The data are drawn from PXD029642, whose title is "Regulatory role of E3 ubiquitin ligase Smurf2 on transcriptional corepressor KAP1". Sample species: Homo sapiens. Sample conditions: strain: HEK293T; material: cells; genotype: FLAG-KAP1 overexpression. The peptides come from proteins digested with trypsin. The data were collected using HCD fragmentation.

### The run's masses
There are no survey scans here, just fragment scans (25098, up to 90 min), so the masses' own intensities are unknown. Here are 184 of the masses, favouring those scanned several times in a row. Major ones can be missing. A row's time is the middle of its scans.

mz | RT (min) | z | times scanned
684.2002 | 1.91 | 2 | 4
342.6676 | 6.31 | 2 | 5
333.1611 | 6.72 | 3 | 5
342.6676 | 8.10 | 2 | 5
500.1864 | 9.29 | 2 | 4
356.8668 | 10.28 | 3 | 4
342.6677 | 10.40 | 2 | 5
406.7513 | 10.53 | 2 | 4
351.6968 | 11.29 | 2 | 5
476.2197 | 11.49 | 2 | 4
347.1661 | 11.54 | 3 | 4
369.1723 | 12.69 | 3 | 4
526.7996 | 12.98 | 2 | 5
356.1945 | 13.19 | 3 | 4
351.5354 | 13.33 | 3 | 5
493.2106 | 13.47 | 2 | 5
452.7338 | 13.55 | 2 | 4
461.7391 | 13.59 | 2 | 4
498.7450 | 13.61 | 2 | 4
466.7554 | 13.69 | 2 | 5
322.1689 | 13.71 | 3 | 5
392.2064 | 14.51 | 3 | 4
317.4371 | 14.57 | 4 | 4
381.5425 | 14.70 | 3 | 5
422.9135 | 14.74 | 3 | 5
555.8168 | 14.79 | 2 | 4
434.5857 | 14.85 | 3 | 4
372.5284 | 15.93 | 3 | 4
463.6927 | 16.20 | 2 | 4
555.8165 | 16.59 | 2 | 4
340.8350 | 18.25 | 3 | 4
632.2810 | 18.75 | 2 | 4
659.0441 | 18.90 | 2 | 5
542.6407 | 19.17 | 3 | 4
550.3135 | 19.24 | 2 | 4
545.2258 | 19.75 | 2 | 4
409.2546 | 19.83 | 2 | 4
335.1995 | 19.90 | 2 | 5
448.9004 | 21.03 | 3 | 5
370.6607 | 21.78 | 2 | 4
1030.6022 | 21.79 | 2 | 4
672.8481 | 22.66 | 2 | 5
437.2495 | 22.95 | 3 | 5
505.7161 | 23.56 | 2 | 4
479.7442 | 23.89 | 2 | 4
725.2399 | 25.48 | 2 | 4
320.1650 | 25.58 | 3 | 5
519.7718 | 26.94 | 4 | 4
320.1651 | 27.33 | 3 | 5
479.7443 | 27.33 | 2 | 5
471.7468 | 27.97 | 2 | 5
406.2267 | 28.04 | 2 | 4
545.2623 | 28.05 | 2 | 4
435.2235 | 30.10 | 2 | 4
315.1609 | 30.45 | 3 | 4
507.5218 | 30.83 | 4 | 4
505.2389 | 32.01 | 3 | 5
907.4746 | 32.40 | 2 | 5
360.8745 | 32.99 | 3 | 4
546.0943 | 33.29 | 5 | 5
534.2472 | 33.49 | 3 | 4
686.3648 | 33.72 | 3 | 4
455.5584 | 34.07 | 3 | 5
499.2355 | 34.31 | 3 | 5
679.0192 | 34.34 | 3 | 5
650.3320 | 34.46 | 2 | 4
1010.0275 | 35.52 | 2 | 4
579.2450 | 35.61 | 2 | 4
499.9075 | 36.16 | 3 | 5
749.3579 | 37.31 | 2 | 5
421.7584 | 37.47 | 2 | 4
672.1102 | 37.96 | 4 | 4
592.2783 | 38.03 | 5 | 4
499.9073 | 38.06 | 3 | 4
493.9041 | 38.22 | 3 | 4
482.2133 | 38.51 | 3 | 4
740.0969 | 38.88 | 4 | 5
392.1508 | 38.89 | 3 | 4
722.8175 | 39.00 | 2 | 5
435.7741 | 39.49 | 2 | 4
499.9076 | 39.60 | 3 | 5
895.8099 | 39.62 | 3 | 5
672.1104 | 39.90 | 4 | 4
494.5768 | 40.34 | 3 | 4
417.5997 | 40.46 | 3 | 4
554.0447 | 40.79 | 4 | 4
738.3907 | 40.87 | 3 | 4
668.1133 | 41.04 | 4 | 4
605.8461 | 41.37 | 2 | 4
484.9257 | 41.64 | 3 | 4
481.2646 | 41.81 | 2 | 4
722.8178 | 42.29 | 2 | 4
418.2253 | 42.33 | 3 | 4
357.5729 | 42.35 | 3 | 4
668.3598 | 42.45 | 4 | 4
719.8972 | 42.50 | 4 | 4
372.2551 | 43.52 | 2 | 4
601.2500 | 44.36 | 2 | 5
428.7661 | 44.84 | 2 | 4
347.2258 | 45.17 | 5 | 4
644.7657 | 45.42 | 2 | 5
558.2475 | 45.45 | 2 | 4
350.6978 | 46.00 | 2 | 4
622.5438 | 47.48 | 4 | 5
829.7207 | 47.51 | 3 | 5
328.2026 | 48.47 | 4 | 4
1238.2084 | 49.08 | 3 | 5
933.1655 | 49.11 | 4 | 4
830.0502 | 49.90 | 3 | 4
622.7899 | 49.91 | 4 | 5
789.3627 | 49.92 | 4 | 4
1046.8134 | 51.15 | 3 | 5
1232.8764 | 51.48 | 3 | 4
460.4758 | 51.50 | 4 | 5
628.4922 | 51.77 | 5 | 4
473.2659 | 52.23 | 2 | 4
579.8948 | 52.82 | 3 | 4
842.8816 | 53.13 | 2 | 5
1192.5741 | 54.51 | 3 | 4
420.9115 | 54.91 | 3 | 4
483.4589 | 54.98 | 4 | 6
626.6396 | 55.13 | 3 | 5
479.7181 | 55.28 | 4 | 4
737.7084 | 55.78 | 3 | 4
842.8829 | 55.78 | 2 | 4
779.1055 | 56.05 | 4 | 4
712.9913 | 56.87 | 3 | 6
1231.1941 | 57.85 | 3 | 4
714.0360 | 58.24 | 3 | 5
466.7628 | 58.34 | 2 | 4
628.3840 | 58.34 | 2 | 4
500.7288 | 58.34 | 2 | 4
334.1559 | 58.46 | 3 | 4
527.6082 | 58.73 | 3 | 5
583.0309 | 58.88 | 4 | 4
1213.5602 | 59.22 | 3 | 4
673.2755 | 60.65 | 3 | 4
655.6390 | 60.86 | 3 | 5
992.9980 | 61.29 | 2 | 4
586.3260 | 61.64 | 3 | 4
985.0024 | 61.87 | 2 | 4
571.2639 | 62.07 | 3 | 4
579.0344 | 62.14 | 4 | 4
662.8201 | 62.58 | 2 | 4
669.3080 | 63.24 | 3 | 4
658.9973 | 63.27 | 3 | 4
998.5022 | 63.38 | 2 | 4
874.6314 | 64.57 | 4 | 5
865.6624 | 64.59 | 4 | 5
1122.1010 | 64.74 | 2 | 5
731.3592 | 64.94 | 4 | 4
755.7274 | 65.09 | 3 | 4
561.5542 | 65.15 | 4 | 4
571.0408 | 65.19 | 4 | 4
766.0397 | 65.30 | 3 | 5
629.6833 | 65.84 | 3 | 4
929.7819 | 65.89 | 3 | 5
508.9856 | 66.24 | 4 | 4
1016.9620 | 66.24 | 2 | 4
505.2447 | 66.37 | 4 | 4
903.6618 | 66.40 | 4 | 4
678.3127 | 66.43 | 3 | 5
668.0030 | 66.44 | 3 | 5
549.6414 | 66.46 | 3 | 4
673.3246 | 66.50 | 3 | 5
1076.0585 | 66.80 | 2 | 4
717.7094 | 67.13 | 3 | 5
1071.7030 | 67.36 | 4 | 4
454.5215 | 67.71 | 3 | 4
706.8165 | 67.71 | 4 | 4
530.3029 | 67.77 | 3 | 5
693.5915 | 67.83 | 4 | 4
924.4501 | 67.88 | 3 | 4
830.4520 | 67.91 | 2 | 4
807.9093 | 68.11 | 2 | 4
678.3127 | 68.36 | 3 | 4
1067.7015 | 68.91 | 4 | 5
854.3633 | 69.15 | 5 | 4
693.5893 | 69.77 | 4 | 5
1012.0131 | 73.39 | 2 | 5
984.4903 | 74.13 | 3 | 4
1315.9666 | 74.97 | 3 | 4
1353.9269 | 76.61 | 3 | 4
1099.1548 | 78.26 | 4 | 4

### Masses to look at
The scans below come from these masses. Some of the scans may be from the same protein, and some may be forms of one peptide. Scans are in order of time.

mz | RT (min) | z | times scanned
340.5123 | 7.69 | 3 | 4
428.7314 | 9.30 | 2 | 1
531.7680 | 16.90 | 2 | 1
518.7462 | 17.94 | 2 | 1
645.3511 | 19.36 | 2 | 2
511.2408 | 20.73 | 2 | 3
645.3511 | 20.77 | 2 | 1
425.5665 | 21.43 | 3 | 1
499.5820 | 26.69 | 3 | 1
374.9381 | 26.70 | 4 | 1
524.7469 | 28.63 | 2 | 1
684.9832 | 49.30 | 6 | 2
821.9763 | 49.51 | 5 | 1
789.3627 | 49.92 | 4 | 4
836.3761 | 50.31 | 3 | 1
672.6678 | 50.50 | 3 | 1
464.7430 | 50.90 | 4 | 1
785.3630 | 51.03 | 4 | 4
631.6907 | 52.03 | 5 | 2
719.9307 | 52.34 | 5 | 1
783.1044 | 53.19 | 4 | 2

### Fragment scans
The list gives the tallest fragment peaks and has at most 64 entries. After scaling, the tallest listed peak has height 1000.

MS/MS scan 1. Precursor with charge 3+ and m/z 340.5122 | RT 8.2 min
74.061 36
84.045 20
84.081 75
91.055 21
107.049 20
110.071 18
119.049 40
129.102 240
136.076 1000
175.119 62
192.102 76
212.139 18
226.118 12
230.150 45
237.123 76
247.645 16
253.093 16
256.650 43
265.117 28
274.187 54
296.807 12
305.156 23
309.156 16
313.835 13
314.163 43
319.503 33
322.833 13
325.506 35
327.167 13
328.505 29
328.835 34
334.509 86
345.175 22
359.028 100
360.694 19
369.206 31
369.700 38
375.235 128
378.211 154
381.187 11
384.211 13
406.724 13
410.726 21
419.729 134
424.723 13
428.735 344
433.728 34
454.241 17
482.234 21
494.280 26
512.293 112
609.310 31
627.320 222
Fragment annotation: 175.12 = y1; 274.19 = y2; 375.24 = y3; 512.29 = y4; 256.65 = y4(2+); 627.32 = y5; 314.16 = y5(2+); 378.21 = y6(2+); 428.74 = y7(2+); 265.12 = b2; 494.28 = y4-H2O; 247.65 = y4-H2O(2+); 609.31 = y5-H2O; 305.16 = y5-H2O(2+); 369.21 = y6-H2O(2+); 369.70 = y6-NH3(2+); 419.73 = y7-H2O(2+); 237.12 = a2; 334.51 = p-H2O(3+); 212.14 = internal-TK-H2O; 230.15 = internal-TK; 253.09 = internal-DH; 327.17 = internal-TKD-H2O; 345.18 = internal-TKD; 381.19 = internal-KDH; 482.23 = internal-TKDH; 74.06 = Imm-T; 84.08 = Imm-K-NH3; 110.07 = Imm-H; 136.08 = Imm-Y
Suggested sequence: YTKDHTVR, high, 99%

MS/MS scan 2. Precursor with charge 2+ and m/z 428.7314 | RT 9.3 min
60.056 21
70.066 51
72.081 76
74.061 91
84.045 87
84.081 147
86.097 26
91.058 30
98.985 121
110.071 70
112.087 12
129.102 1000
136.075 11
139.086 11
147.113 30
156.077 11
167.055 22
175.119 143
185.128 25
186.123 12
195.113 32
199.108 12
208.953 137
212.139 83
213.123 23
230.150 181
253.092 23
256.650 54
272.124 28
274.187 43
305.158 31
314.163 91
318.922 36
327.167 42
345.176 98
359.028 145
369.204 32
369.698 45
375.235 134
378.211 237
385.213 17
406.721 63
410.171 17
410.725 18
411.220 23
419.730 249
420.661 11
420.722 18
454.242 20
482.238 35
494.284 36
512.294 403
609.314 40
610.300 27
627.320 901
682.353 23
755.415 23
Relative to scan 1, this peptide measures about 163.07 Da lighter. The peaks in common include scan 1's y1, y2, y3, y4, y4(2+), y5, y5(2+) and y6(2+).
Fragment annotation: 175.12 = y1; 274.19 = y2; 375.24 = y3; 512.29 = y4; 256.65 = y4(2+); 627.32 = y5; 314.16 = y5(2+); 755.42 = y6; 378.21 = y6(2+); 230.15 = b2; 345.18 = b3; 482.24 = b4; 682.35 = b6; 494.28 = y4-H2O; 609.31 = y5-H2O; 610.30 = y5-NH3; 305.16 = y5-H2O(2+); 369.20 = y6-H2O(2+); 369.70 = y6-NH3(2+); 212.14 = b2-H2O; 213.12 = b2-NH3; 327.17 = b3-H2O; 74.06 = a1; 454.24 = a4; 419.73 = p-H2O(2+); 253.09 = internal-DH; 72.08 = Imm-V; 84.08 = Imm-K-NH3; 110.07 = Imm-H; 112.09 = Imm-R-NH3
Suggested sequence: TKDHTVR, fairly high, 90%

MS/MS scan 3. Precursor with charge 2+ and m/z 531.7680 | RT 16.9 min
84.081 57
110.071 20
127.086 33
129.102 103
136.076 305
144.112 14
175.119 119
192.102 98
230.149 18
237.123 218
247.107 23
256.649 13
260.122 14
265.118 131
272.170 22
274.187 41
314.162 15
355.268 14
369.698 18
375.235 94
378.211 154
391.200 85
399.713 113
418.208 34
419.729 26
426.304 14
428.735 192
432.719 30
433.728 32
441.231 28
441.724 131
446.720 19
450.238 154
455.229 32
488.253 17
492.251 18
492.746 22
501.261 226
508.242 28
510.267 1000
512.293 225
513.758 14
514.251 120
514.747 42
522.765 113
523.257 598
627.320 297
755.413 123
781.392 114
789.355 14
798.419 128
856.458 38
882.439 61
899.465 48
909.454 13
Compared with scan 1, this peptide measures about 43.01 Da heavier. Recurring here: scan 1's b2, y1, y2, y3, y4, y4(2+), y5 and y5(2+). Shifted by that mass, divided by the ion's charge: scan 1's y6(2+) to 399.71, y7(2+) to 450.24.
Fragment annotation: 175.12 = y1; 274.19 = y2; 375.24 = y3; 512.29 = y4; 256.65 = y4(2+); 627.32 = y5; 314.16 = y5(2+); 798.42 = y6; 399.71 = y6(2+); 899.47 = y7; 450.24 = y7(2+); 265.12 = b2; 789.36 = b6; 781.39 = y6-NH3; 391.20 = y6-NH3(2+); 882.44 = y7-NH3; 441.23 = y7-H2O(2+); 441.72 = y7-NH3(2+); 247.11 = b2-H2O; 418.21 = b3-H2O; 237.12 = a2; 522.77 = p-H2O(2+); 523.26 = p-NH3(2+); 110.07 = Imm-H; 136.08 = Imm-Y
Suggested sequence: YTK[+43.0058]DHTVR, fairly high, 90%

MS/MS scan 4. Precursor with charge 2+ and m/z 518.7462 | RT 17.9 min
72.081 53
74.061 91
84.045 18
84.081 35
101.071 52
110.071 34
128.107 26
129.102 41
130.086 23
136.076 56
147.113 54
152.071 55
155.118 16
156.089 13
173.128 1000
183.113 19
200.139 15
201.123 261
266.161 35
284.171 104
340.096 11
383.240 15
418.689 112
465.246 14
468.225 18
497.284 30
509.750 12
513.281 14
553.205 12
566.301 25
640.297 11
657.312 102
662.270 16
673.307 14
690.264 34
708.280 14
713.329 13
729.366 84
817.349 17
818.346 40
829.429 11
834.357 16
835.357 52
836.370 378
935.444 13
Fragment annotation: no assignments
Suggested sequence: none found

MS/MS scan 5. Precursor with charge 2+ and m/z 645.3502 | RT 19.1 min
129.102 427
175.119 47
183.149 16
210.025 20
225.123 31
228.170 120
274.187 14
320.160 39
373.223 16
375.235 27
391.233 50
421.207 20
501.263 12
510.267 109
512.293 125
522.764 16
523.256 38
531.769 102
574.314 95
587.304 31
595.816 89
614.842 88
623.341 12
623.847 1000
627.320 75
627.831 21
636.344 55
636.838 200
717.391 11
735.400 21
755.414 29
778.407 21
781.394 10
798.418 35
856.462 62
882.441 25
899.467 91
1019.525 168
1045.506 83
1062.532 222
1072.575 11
Against scan 3, the neutral mass is about 227.16 Da heavier. Shared peaks include scan 3's y1, y2, y3, y4, y5, y6 and y7.
Fragment annotation: 175.12 = y1; 274.19 = y2; 375.24 = y3; 512.29 = y4; 627.32 = y5; 798.42 = y6; 899.47 = y7; 1062.53 = y8; 531.77 = y8(2+); 595.82 = y9(2+); 228.17 = b2; 391.23 = b3; 778.41 = b6; 781.39 = y6-NH3; 882.44 = y7-NH3; 1045.51 = y8-NH3; 522.76 = y8-H2O(2+); 523.26 = y8-NH3(2+); 587.30 = y9-NH3(2+); 373.22 = b3-H2O; 636.34 = p-H2O(2+); 636.84 = p-NH3(2+)
Suggested sequence: VKYTK[+43.0058]DHTVR, fairly high, 90%

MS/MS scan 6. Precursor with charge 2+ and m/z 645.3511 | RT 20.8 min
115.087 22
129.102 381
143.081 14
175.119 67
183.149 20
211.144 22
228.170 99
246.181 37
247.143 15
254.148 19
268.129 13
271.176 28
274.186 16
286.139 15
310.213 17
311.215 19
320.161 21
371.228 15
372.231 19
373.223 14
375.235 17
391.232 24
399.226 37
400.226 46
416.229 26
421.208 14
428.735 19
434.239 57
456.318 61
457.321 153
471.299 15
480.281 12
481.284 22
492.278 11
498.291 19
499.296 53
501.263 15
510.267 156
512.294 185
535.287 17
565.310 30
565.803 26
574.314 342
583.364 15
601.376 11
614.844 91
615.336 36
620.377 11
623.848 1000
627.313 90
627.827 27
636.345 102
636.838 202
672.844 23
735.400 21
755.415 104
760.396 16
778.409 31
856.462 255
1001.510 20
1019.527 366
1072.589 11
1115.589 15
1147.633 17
Same precursor as scan 5, but 2 min later. A modification may sit on another residue here, which would move the fragments between the two sites. Recurring here: that scan's b6, y1, y2, y3 and y4.
Fragment annotation: 175.12 = y1; 274.19 = y2; 375.24 = y3; 512.29 = y4; 755.42 = y6; 856.46 = y7; 428.74 = y7(2+); 1019.53 = y8; 510.27 = y8(2+); 574.31 = y9(2+); 143.08 = b1; 271.18 = b2; 434.24 = b3; 535.29 = b4; 778.41 = b6; 1115.59 = b9; 1001.51 = y8-H2O; 501.26 = y8-H2O(2+); 565.31 = y9-H2O(2+); 565.80 = y9-NH3(2+); 254.15 = b2-NH3; 416.23 = b3-H2O; 760.40 = b6-H2O; 115.09 = a1; 636.35 = p-H2O(2+); 636.84 = p-NH3(2+)
Suggested sequence: [+43.0058]-VKYTKDHTVR, fairly high, 85%

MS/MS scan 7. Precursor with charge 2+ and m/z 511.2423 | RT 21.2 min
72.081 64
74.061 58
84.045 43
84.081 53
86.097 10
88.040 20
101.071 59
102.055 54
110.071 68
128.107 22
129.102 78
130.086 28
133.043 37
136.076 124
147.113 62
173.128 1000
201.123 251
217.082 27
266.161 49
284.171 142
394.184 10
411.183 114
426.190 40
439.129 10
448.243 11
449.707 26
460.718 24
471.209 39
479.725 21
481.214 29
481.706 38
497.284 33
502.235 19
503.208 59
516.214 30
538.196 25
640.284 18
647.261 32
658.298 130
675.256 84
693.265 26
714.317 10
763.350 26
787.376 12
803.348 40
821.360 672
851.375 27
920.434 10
Fragment annotation: 147.11 = y1; 284.17 = y2; 658.30 = y5; 821.36 = y6; 411.18 = y6(2+); 920.43 = y7; 460.72 = y7(2+); 201.12 = b2; 129.10 = y1-H2O; 130.09 = y1-NH3; 266.16 = y2-H2O; 74.06 = a1; 173.13 = a2; 502.24 = p-H2O(2+); 439.13 = internal-YC[+57.0215]N[+0.9840]; 538.20 = internal-VYC[+57.0215]N[+0.9840]; 72.08 = Imm-V; 84.08 = Imm-K-NH3; 110.07 = Imm-H; 133.04 = Imm-C(cam); 136.08 = Imm-Y
Suggested sequence: TVYC[+57.0215]N[+0.9840]VHK, fairly high, 95%

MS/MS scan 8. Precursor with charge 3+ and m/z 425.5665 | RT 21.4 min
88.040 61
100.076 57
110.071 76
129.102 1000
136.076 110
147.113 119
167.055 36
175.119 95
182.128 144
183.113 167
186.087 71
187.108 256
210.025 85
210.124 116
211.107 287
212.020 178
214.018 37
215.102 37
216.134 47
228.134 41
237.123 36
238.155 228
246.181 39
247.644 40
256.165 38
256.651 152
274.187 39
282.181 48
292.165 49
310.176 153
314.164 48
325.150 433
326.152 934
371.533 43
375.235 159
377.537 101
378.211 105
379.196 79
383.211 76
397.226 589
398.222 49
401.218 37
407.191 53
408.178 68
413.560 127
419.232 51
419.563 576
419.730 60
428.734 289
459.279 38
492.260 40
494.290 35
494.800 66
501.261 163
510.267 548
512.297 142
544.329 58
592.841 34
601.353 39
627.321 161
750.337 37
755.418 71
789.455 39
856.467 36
Relative to scan 5, the neutral mass is about 15.01 Da lighter. Shared peaks include that scan's y1, y2, y3, y4 and y5.
Fragment annotation: 175.12 = y1; 274.19 = y2; 375.24 = y3; 512.30 = y4; 256.65 = y4(2+); 627.32 = y5; 314.16 = y5(2+); 755.42 = y6; 378.21 = y6(2+); 856.47 = y7; 428.73 = y7(2+); 510.27 = y8(2+); 383.21 = y9(3+); 256.17 = b2; 419.23 = b3; 501.26 = b8(2+); 247.64 = y4-H2O(2+); 419.73 = y7-H2O(2+); 238.16 = b2-H2O; 401.22 = b3-H2O; 100.08 = a1; 419.56 = p-H2O(3+); 88.04 = Imm-D; 110.07 = Imm-H; 136.08 = Imm-Y
Suggested sequence: [+27.9949]-VKYTKDHTVR, medium, 65% or VK[+27.9949]YTKDHTVR, very low, 20%

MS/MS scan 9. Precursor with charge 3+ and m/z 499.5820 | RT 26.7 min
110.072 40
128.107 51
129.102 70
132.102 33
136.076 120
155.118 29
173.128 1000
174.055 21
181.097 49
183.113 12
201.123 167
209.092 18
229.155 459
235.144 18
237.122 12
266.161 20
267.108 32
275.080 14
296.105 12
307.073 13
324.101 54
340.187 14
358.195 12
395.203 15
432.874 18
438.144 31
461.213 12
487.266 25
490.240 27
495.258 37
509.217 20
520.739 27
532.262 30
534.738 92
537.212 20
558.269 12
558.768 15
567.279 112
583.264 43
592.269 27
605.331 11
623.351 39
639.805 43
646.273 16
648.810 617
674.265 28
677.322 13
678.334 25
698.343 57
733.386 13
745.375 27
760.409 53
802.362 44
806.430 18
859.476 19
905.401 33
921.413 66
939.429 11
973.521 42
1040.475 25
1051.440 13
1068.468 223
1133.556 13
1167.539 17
Against scan 7, the neutral mass is about 475.25 Da heavier. Recurring here: that scan's b2. Shifted by that mass, divided by the ion's charge: that scan's y5 to 1133.56 (y9 here), y6(2+) to 648.81 (y10(2+) here), y7(2+) to 698.34 (y11(2+) here).
Fragment annotation: 132.10 = y1; 229.16 = y2; 358.20 = y3; 495.26 = y4; 623.35 = y5; 760.41 = y6; 859.48 = y7; 973.52 = y8; 487.27 = y8(2+); 1133.56 = y9; 567.28 = y9(2+); 648.81 = y10(2+); 432.87 = y10(3+); 698.34 = y11(2+); 201.12 = b2; 340.19 = y3-H2O; 558.27 = y9-H2O(2+); 558.77 = y9-NH3(2+); 639.81 = y10-H2O(2+); 183.11 = b2-H2O; 173.13 = a2; 266.16 = internal-HK; 267.11 = internal-HE; 275.08 = internal-C[+57.0215]N; 296.11 = internal-YC[+57.0215]-CO; 324.10 = internal-YC[+57.0215]; 395.20 = internal-KHE; 438.14 = internal-YC[+57.0215]N; 532.26 = internal-HKHE; 537.21 = internal-VYC[+57.0215]N; 110.07 = Imm-H; 136.08 = Imm-Y
Suggested sequence: TVYC[+57.0215]NVHKHEPL, high, 99%

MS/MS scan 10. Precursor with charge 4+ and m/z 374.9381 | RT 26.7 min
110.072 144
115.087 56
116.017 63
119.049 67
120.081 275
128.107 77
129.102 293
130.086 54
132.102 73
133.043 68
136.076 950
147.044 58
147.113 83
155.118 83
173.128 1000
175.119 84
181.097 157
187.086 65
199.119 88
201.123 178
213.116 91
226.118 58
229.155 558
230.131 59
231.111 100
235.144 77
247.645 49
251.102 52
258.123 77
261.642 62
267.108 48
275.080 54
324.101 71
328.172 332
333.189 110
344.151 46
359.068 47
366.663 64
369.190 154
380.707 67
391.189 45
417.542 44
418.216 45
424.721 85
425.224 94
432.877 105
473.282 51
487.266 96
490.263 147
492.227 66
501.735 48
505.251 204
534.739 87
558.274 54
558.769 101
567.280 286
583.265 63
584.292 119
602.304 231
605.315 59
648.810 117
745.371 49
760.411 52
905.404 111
Same neutral mass as scan 9, in a different charge state and at about the same time. Shared peaks include scan 9's b2, y1, y2, y6, y8(2+), y9(2+), y10(2+) and y10(3+).
Fragment annotation: 132.10 = y1; 229.16 = y2; 760.41 = y6; 380.71 = y6(2+); 487.27 = y8(2+); 567.28 = y9(2+); 648.81 = y10(2+); 432.88 = y10(3+); 201.12 = b2; 558.27 = y9-H2O(2+); 558.77 = y9-NH3(2+); 173.13 = a2; 267.11 = internal-HE; 275.08 = internal-C[+57.0215]N; 324.10 = internal-YC[+57.0215]; 110.07 = Imm-H; 133.04 = Imm-C(cam); 136.08 = Imm-Y
Suggested sequence: TVYC[+57.0215]NVHKHEPL, high, 99%

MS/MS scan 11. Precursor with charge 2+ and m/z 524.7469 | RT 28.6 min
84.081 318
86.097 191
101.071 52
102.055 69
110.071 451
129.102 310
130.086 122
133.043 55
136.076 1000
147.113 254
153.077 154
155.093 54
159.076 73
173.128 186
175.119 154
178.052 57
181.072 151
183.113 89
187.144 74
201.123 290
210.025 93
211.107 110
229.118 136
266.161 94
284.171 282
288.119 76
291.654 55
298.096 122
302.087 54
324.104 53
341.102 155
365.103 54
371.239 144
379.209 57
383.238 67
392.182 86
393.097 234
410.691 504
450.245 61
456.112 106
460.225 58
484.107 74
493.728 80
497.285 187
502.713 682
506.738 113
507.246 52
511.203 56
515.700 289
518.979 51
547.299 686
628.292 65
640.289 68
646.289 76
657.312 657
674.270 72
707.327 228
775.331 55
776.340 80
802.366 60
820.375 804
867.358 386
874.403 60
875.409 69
Fragment annotation: 147.11 = y1; 284.17 = y2; 383.24 = y3; 497.29 = y4; 657.31 = y5; 820.38 = y6; 410.69 = y6(2+); 460.23 = y7(2+); 229.12 = b2; 392.18 = b3; 129.10 = y1-H2O; 130.09 = y1-NH3; 266.16 = y2-H2O; 640.29 = y5-NH3; 211.11 = b2-H2O; 102.06 = a1; 201.12 = a2; 511.20 = internal-C[+57.0215]NVH; 84.08 = Imm-K-NH3; 110.07 = Imm-H; 133.04 = Imm-C(cam); 136.08 = Imm-Y
Suggested sequence: T[+27.9949]VYC[+57.0215]NVHK, low, 45% or [+27.9949]-TVYC[+57.0215]NVHK, low, 40%

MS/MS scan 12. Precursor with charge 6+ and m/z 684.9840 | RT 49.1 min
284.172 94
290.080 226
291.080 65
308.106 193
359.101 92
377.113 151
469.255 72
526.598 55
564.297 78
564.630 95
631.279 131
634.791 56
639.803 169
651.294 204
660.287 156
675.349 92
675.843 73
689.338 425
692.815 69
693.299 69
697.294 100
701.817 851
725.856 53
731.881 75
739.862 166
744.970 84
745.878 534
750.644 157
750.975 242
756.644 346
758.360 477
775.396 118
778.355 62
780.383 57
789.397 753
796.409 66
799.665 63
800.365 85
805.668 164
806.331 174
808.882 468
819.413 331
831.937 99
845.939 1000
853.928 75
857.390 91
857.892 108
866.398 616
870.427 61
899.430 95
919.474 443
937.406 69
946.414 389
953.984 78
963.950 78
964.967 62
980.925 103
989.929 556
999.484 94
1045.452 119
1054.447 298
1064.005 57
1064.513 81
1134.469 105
Fragment annotation: 284.17 = y2; 469.26 = y4; 870.43 = y7; 651.29 = y10(2+); 701.82 = y11(2+); 758.36 = y12(2+); 808.88 = y13(2+); 866.40 = y14(2+); 946.41 = y15(2+); 631.28 = y15(3+); 989.93 = y16(2+); 660.29 = y16(3+); 1054.45 = y17(2+); 1134.47 = y18(2+); 756.64 = y18(3+); 805.67 = y19(3+); 634.79 = b10(2+); 739.86 = b12(2+); 789.40 = b13(2+); 526.60 = b13(3+); 845.94 = b14(2+); 564.30 = b14(3+); 919.47 = b15(2+); 999.48 = b16(2+); 1064.01 = b17(2+); 692.82 = y11-H2O(2+); 693.30 = y11-NH3(2+); 800.37 = y13-NH3(2+); 857.39 = y14-H2O(2+); 857.89 = y14-NH3(2+); 937.41 = y15-H2O(2+); 980.93 = y16-H2O(2+); 1045.45 = y17-H2O(2+); 780.38 = b13-H2O(2+); 290.08 = internal-C[+57.0215]E; 308.11 = internal-FC[+57.0215]; 359.10 = internal-C[+57.0215]ES-H2O; 377.11 = internal-C[+57.0215]ES; 564.63 = b14(3+) 13C; 1064.51 = b17(2+) 13C
Suggested sequence: TVYC[+57.0215]NVHKHEPLVLFC[+57.0215]ESC[+57.0215]DTLTC[+57.0215]RDC[+57.0215]QLNAHK, high, 99%

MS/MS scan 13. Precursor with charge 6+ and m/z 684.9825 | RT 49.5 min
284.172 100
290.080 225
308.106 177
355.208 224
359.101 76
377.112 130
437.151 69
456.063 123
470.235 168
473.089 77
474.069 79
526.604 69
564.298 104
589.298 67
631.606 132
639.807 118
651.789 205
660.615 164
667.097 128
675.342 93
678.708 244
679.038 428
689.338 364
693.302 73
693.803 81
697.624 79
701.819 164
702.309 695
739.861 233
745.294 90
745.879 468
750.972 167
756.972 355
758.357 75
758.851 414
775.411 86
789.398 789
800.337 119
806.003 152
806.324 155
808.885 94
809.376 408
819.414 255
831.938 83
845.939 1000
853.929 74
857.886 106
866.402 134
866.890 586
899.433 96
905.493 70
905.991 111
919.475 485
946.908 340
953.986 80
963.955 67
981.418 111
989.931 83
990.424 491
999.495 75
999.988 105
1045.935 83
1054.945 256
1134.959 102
Same precursor as scan 12 and at about the same time. Shared peaks include scan 12's b15(2+), b16(2+), y2, y11(2+), y12(2+), y13(2+), y14(2+) and y16(2+).
Fragment annotation: 284.17 = y2; 355.21 = y3; 701.82 = y11(2+); 758.36 = y12(2+); 808.89 = y13(2+); 866.40 = y14(2+); 989.93 = y16(2+); 739.86 = b12(2+); 789.40 = b13(2+); 526.60 = b13(3+); 845.94 = b14(2+); 564.30 = b14(3+); 919.48 = b15(2+); 999.50 = b16(2+); 693.30 = y11-NH3(2+); 857.89 = y14-NH3(2+); 981.42 = y16-NH3(2+); 1045.94 = y17-NH3(2+); 359.10 = internal-C[+57.0215]ES-H2O; 377.11 = internal-C[+57.0215]ES; 437.15 = internal-FC[+57.0215]E; 693.80 = y11-NH3(2+) 13C; 999.99 = b16(2+) 13C
Suggested sequence: TVYC[+57.0215]NVHKHEPLVLFC[+57.0215]ESC[+57.0215]DTLTC[+57.0215]RDC[+57.0215]QLNAHK, fairly high, 90%

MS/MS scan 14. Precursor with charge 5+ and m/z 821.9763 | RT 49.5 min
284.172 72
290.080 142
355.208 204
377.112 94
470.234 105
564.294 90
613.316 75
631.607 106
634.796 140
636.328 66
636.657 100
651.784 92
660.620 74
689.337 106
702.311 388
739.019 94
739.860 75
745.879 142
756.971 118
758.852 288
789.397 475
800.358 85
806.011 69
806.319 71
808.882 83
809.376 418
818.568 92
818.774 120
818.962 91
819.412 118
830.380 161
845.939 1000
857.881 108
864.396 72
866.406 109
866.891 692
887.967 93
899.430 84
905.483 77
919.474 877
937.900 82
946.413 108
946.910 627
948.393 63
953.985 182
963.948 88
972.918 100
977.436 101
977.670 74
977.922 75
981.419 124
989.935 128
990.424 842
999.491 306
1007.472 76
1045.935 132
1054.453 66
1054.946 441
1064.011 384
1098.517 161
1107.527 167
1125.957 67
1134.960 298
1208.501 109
Compared with scan 12, the neutral mass is about 0.98 Da heavier. Recurring here: that scan's b12(2+), b13(2+), b14(2+), b14(3+), b15(2+), b16(2+), b17(2+) and y2. Shifted by that mass, divided by the ion's charge: that scan's y4 to 470.23, y10(2+) to 651.78, y11(2+) to 702.31, y12(2+) to 758.85, y13(2+) to 809.38.
Fragment annotation: 284.17 = y2; 355.21 = y3; 470.23 = y4; 651.78 = y10(2+); 702.31 = y11(2+); 758.85 = y12(2+); 809.38 = y13(2+); 866.89 = y14(2+); 946.91 = y15(2+); 631.61 = y15(3+); 990.42 = y16(2+); 660.62 = y16(3+); 1054.95 = y17(2+); 1134.96 = y18(2+); 756.97 = y18(3+); 1208.50 = y19(2+); 634.80 = b10(2+); 739.86 = b12(2+); 789.40 = b13(2+); 845.94 = b14(2+); 564.29 = b14(3+); 919.47 = b15(2+); 613.32 = b15(3+); 999.49 = b16(2+); 1064.01 = b17(2+); 1107.53 = b18(2+); 830.38 = b20(3+); 857.88 = y14-H2O(2+); 937.90 = y15-H2O(2+); 981.42 = y16-H2O(2+); 1045.94 = y17-H2O(2+); 1125.96 = y18-H2O(2+); 1098.52 = b18-H2O(2+); 818.57 = p-NH3(5+); 290.08 = internal-C[+57.0215]E; 377.11 = internal-C[+57.0215]ES; 818.77 = p-NH3(5+) 13C
Suggested sequence: TVYC[+57.0215]NVHKHEPLVLFC[+57.0215]ESC[+57.0215]DTLTC[+57.0215]RDC[+57.0215]QLN[+0.9840]AHK, medium, 75%

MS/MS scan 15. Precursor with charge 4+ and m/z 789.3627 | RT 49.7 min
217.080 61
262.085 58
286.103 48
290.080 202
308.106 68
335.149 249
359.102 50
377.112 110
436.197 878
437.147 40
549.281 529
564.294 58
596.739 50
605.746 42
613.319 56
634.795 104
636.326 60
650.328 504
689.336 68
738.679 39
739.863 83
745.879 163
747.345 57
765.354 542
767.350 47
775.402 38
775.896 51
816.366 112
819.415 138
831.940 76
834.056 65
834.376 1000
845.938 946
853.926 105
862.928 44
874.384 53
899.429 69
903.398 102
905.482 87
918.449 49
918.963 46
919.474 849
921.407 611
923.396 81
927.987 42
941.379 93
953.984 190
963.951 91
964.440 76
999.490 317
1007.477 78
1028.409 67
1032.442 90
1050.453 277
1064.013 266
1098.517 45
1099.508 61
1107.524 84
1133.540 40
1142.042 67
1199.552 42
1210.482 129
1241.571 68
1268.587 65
Fragment annotation: no assignments
Suggested sequence: unidentified

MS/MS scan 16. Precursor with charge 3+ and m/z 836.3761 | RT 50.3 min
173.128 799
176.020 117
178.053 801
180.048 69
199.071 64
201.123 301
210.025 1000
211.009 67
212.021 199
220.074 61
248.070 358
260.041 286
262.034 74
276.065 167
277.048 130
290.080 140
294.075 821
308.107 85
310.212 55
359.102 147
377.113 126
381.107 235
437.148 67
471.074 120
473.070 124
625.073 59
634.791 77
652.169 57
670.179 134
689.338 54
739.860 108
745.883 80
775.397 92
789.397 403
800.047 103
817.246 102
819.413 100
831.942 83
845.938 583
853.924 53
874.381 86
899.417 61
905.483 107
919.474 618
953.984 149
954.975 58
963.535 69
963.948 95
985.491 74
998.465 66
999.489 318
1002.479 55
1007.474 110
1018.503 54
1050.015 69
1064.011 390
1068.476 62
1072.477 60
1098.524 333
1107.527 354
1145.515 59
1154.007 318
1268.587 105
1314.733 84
Relative to scan 9, the neutral mass is about 1010.38 Da heavier. Recurring here: that scan's b2. Shifted by that mass, divided by the ion's charge: scan 9's y9(2+) to 1072.48 (y17(2+) here), y10(2+) to 1154.01 (y18(2+) here).
Fragment annotation: 294.08 = y2; 381.11 = y3; 670.18 = y5; 817.25 = y6; 1072.48 = y17(2+); 1154.01 = y18(2+); 201.12 = b2; 874.38 = b7; 1002.48 = b8; 1268.59 = b10; 634.79 = b10(2+); 739.86 = b12(2+); 789.40 = b13(2+); 845.94 = b14(2+); 919.47 = b15(2+); 999.49 = b16(2+); 1064.01 = b17(2+); 1107.53 = b18(2+); 276.07 = y2-H2O; 652.17 = y5-H2O; 1098.52 = b18-H2O(2+); 173.13 = a2; 220.07 = internal-SC[+57.0215]-CO; 248.07 = internal-SC[+57.0215]; 290.08 = internal-C[+57.0215]E; 308.11 = internal-FC[+57.0215]; 310.21 = internal-PLV; 359.10 = internal-C[+57.0215]ES-H2O; 377.11 = internal-C[+57.0215]ES; 437.15 = internal-FC[+57.0215]E
Suggested sequence: TVYC[+57.0215]NVHKHEPLVLFC[+57.0215]ESC[+57.0215]D, high, 99%

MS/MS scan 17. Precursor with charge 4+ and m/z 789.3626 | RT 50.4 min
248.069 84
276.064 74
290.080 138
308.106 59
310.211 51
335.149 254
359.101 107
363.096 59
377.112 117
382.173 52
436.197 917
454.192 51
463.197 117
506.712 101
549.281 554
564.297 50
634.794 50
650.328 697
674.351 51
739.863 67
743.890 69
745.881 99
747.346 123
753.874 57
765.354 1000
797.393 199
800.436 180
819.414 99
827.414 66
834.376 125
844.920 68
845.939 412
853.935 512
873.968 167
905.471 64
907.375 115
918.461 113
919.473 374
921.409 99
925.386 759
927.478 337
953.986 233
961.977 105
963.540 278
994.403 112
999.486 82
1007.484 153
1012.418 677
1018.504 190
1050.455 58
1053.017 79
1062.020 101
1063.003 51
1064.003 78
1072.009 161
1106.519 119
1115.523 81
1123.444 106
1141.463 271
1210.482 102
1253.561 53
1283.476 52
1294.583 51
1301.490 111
Fragment annotation: no assignments
Suggested sequence: unassigned

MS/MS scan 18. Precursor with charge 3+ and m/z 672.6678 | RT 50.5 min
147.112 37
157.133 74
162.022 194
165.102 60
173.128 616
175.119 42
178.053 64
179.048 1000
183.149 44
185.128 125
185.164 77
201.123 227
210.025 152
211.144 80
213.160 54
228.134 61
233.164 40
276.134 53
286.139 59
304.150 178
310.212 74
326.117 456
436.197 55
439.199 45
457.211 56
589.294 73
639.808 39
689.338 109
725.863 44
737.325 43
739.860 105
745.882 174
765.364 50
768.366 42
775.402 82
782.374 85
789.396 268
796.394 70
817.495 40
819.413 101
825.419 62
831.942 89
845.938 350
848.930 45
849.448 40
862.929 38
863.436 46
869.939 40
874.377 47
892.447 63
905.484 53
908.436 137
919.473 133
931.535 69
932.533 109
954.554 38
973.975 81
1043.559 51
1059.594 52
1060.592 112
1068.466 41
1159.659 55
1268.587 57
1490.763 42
Against scan 16, the neutral mass is about 491.12 Da lighter. The peaks in common include scan 16's b2, b10, b12(2+), b13(2+), b14(2+) and b15(2+). Moved by the same mass, divided by the ion's charge: scan 16's y5 to 179.05 (y1 here), y6 to 326.12 (y2 here), y18(2+) to 908.44 (y14(2+) here).
Fragment annotation: 179.05 = y1; 326.12 = y2; 439.20 = y3; 908.44 = y14(2+); 201.12 = b2; 737.33 = b6; 1268.59 = b10; 739.86 = b12(2+); 789.40 = b13(2+); 845.94 = b14(2+); 919.47 = b15(2+); 173.13 = a2; 183.15 = internal-PL-CO; 185.16 = internal-LV-CO; 211.14 = internal-PL; 213.16 = internal-LV; 310.21 = internal-PLV
Suggested sequence: TVYC[+57.0215]NVHKHEPLVLFC[+57.0215], high, 99%

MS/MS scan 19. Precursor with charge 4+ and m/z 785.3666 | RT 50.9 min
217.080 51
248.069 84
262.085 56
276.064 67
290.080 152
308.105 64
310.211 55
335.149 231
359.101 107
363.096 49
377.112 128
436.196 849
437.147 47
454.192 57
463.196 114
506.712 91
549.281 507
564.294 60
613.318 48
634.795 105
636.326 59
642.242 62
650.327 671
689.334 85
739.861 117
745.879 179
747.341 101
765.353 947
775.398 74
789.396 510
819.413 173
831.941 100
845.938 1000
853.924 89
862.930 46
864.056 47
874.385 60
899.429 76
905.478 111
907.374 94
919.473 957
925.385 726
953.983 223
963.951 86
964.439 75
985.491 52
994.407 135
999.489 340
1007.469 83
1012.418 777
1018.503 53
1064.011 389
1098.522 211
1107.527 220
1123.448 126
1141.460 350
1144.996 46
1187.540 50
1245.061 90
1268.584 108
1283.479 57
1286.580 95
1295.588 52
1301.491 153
Compared with scan 16, the neutral mass is about 631.33 Da heavier. Recurring here: scan 16's b10(2+), b12(2+), b13(2+), b14(2+), b15(2+), b16(2+), b17(2+) and b18(2+). Shifted by that mass: scan 16's y2 to 925.39 (y7 here), y3 to 1012.42 (y8 here), y5 to 1301.49 (y10 here).
Fragment annotation: 335.15 = y2; 436.20 = y3; 549.28 = y4; 650.33 = y5; 765.35 = y6; 925.39 = y7; 463.20 = y7(2+); 1012.42 = y8; 506.71 = y8(2+); 1141.46 = y9; 1301.49 = y10; 874.39 = b7; 1268.58 = b10; 634.80 = b10(2+); 739.86 = b12(2+); 789.40 = b13(2+); 845.94 = b14(2+); 564.29 = b14(3+); 919.47 = b15(2+); 613.32 = b15(3+); 999.49 = b16(2+); 1064.01 = b17(2+); 1107.53 = b18(2+); 1187.54 = b19(2+); 1245.06 = b20(2+); 1295.59 = b21(2+); 864.06 = b21(3+); 747.34 = y6-H2O; 907.37 = y7-H2O; 454.19 = y7-H2O(2+); 994.41 = y8-H2O; 1123.45 = y9-H2O; 1283.48 = y10-H2O; 642.24 = y10-H2O(2+); 1098.52 = b18-H2O(2+); 1286.58 = b21-H2O(2+); 217.08 = internal-ES; 248.07 = internal-SC[+57.0215]; 262.09 = internal-TC[+57.0215]; 276.06 = internal-C[+57.0215]D; 290.08 = internal-C[+57.0215]E; 308.11 = internal-FC[+57.0215]; 310.21 = internal-PLV; 359.10 = internal-C[+57.0215]ES-H2O; 363.10 = internal-SC[+57.0215]D; 377.11 = internal-C[+57.0215]ES; 437.15 = internal-FC[+57.0215]E
Suggested sequence: TVYC[+57.0215]NVHKHEPLVLFC[+57.0215]ESC[+57.0215]DTLTC[+57.0215]R, fairly high, 90%

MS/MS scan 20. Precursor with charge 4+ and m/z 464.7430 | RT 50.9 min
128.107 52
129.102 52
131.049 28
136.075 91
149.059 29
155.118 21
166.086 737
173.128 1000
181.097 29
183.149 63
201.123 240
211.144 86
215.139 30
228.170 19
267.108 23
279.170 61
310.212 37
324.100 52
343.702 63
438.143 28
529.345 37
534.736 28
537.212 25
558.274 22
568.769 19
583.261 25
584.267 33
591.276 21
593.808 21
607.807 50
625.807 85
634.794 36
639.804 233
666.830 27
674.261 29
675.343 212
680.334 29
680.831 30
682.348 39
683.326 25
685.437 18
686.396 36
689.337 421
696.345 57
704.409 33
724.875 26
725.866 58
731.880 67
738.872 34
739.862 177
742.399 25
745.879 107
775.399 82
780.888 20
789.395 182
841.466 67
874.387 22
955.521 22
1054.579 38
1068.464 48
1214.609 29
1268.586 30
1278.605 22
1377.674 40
Against scan 18, this peptide measures about 160.04 Da lighter. Recurring here: that scan's b2, b10, b12(2+) and b13(2+).
Fragment annotation: 166.09 = y1; 279.17 = y2; 201.12 = b2; 874.39 = b7; 1268.59 = b10; 634.79 = b10(2+); 683.33 = b11(2+); 739.86 = b12(2+); 789.40 = b13(2+); 780.89 = b13-NH3(2+); 173.13 = a2; 183.15 = internal-PL-CO; 211.14 = internal-PL; 267.11 = internal-HE; 310.21 = internal-PLV; 324.10 = internal-YC[+57.0215]; 438.14 = internal-YC[+57.0215]N; 537.21 = internal-VYC[+57.0215]N; 136.08 = Imm-Y
Suggested sequence: TVYC[+57.0215]NVHKHEPLVLF, high, 99%

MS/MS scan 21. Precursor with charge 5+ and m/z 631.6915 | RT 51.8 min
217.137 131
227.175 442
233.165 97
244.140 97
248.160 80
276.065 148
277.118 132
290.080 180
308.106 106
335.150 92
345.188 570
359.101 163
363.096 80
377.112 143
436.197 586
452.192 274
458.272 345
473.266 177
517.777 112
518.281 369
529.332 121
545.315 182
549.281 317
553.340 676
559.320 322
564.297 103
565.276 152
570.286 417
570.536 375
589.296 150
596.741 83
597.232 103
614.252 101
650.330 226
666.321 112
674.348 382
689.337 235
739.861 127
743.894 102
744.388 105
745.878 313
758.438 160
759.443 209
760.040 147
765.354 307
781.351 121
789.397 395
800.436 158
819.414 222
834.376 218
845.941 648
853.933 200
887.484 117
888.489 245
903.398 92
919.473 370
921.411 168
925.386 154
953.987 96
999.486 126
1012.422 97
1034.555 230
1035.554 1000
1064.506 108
Fragment annotation: no assignments
Suggested sequence: not identified

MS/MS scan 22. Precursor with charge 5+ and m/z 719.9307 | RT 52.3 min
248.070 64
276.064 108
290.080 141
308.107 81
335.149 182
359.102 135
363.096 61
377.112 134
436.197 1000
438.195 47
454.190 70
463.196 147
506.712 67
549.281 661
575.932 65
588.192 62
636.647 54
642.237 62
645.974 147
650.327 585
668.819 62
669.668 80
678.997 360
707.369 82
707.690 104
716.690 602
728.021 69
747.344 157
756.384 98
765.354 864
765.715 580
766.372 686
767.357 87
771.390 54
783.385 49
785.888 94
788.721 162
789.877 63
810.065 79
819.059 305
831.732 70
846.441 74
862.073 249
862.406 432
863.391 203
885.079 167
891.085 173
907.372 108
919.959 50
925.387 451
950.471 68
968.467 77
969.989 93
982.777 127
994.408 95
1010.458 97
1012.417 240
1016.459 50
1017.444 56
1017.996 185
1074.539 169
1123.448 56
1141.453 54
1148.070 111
Against scan 19, the neutral mass is about 457.18 Da heavier. The peaks in common include that scan's y4, y5, y6, y7, y7(2+), y8, y8(2+) and y9. Shifted by that mass, divided by the ion's charge: that scan's b10(2+) to 863.39 (b14(2+) here), b12(2+) to 968.47 (b16(2+) here), b13(2+) to 1018.00 (b17(2+) here), b14(2+) to 1074.54 (b18(2+) here), b14(3+) to 716.69 (b18(3+) here).
Fragment annotation: 335.15 = y2; 436.20 = y3; 549.28 = y4; 650.33 = y5; 765.35 = y6; 925.39 = y7; 463.20 = y7(2+); 1012.42 = y8; 506.71 = y8(2+); 1141.45 = y9; 863.39 = b14(2+); 575.93 = b14(3+); 968.47 = b16(2+); 645.97 = b16(3+); 1018.00 = b17(2+); 679.00 = b17(3+); 1074.54 = b18(2+); 716.69 = b18(3+); 1148.07 = b19(2+); 765.72 = b19(3+); 819.06 = b20(3+); 862.07 = b21(3+); 891.09 = b22(3+); 982.78 = b24(3+); 1016.46 = b25(3+); 747.34 = y6-H2O; 907.37 = y7-H2O; 454.19 = y7-H2O(2+); 994.41 = y8-H2O; 1123.45 = y9-H2O; 642.24 = y10-H2O(2+); 248.07 = internal-SC[+57.0215]; 276.06 = internal-C[+57.0215]D; 290.08 = internal-C[+57.0215]E; 308.11 = internal-FC[+57.0215]; 359.10 = internal-C[+57.0215]ES-H2O; 363.10 = internal-SC[+57.0215]D; 377.11 = internal-C[+57.0215]ES; 862.41 = b21(3+) 13C
Suggested sequence: DGERTVYC[+57.0215]NVHKHEPLVLFC[+57.0215]ESC[+57.0215]DTLTC[+57.0215]R, fairly high, 90%

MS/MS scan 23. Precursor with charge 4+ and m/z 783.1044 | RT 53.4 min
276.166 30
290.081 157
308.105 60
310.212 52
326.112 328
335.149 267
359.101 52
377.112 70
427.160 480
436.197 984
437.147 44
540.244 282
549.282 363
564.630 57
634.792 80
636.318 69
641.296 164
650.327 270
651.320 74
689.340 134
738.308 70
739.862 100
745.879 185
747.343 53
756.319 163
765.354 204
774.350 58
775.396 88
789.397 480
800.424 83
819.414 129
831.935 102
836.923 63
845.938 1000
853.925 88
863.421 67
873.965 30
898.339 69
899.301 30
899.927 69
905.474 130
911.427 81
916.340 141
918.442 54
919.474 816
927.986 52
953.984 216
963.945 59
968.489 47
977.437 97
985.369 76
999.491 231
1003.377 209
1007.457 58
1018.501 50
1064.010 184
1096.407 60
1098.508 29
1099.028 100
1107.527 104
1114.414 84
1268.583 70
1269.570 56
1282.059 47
Against scan 19, the neutral mass is about 9.05 Da lighter. The peaks in common include scan 19's b16(2+), b17(2+), b18(2+), y2, y3, y4, y5 and y6. Moved by the same mass: scan 19's y7 to 916.34, y8 to 1003.38.
Fragment annotation: 335.15 = y2; 436.20 = y3; 549.28 = y4; 650.33 = y5; 765.35 = y6; 916.34 = y7; 1003.38 = y8; 1268.58 = b10; 634.79 = b10(2+); 739.86 = b12(2+); 789.40 = b13(2+); 845.94 = b14(2+); 919.47 = b15(2+); 999.49 = b16(2+); 1064.01 = b17(2+); 1107.53 = b18(2+); 747.34 = y6-H2O; 898.34 = y7-H2O; 985.37 = y8-H2O; 1114.41 = y9-H2O; 1282.06 = b21-H2O(2+); 290.08 = internal-C[+57.0215]E; 308.11 = internal-FC[+57.0215]; 310.21 = internal-PLV; 359.10 = internal-C[+57.0215]ES-H2O; 377.11 = internal-C[+57.0215]ES; 437.15 = internal-FC[+57.0215]E
Suggested sequence: TVYC[+57.0215]NVHKHEPLVLFC[+57.0215]ESC[+47.9847]DTLTC[+57.0215]R, fairly high, 90%

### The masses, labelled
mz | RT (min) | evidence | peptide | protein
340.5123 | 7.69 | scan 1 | YTKDHTVR | TRIM28
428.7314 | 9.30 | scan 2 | TKDHTVR | TRIM28 (or a close relative)
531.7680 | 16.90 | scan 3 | YTK[+43.0058]DHTVR | TRIM28
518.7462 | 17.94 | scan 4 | unassigned | -
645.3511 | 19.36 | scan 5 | VKYTK[+43.0058]DHTVR | TRIM28
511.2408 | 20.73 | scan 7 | TVYC[+57.0215]N[+0.9840]VHK | TRIM28
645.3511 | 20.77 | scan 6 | [+43.0058]-VKYTKDHTVR | TRIM28
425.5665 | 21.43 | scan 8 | [+27.9949]-VKYTKDHTVR (site uncertain) | TRIM28
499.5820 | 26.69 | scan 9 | TVYC[+57.0215]NVHKHEPL | TRIM28
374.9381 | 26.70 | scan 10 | TVYC[+57.0215]NVHKHEPL | TRIM28
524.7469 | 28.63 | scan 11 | T[+27.9949]VYC[+57.0215]NVHK (site uncertain) | TRIM28
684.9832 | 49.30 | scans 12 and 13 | TVYC[+57.0215]NVHKHEPLVLFC[+57.0215]ESC[+57.0215]DTLTC[+57.0215]RDC[+57.0215]QLNAHK | TRIM28
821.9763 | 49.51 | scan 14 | TVYC[+57.0215]NVHKHEPLVLFC[+57.0215]ESC[+57.0215]DTLTC[+57.0215]RDC[+57.0215]QLN[+0.9840]AHK (uncertain) | TRIM28, if the peptide is right
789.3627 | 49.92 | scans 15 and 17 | unassigned | -
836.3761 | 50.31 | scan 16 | TVYC[+57.0215]NVHKHEPLVLFC[+57.0215]ESC[+57.0215]D | TRIM28
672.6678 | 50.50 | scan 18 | TVYC[+57.0215]NVHKHEPLVLFC[+57.0215] | TRIM28
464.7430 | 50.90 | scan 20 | TVYC[+57.0215]NVHKHEPLVLF | TRIM28
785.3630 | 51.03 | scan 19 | TVYC[+57.0215]NVHKHEPLVLFC[+57.0215]ESC[+57.0215]DTLTC[+57.0215]R | TRIM28
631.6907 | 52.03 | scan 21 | unassigned | -
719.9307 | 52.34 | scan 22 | DGERTVYC[+57.0215]NVHKHEPLVLFC[+57.0215]ESC[+57.0215]DTLTC[+57.0215]R | TRIM28
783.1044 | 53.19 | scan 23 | TVYC[+57.0215]NVHKHEPLVLFC[+57.0215]ESC[+47.9847]DTLTC[+57.0215]R | TRIM28

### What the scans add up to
- Scans 1, 2, 3, 5, 6, 7, 8, 9, 10, 11, 12, 13, 16, 18, 19, 20, 22 and 23: 11 peptides of Transcription intermediary factor 1-beta (TRIM28, Q13263). These scans cover residues 184-193 and 202-238 of its 835 residues. 1 of the peptides could also come from a close relative. Scan 14 may belong here too.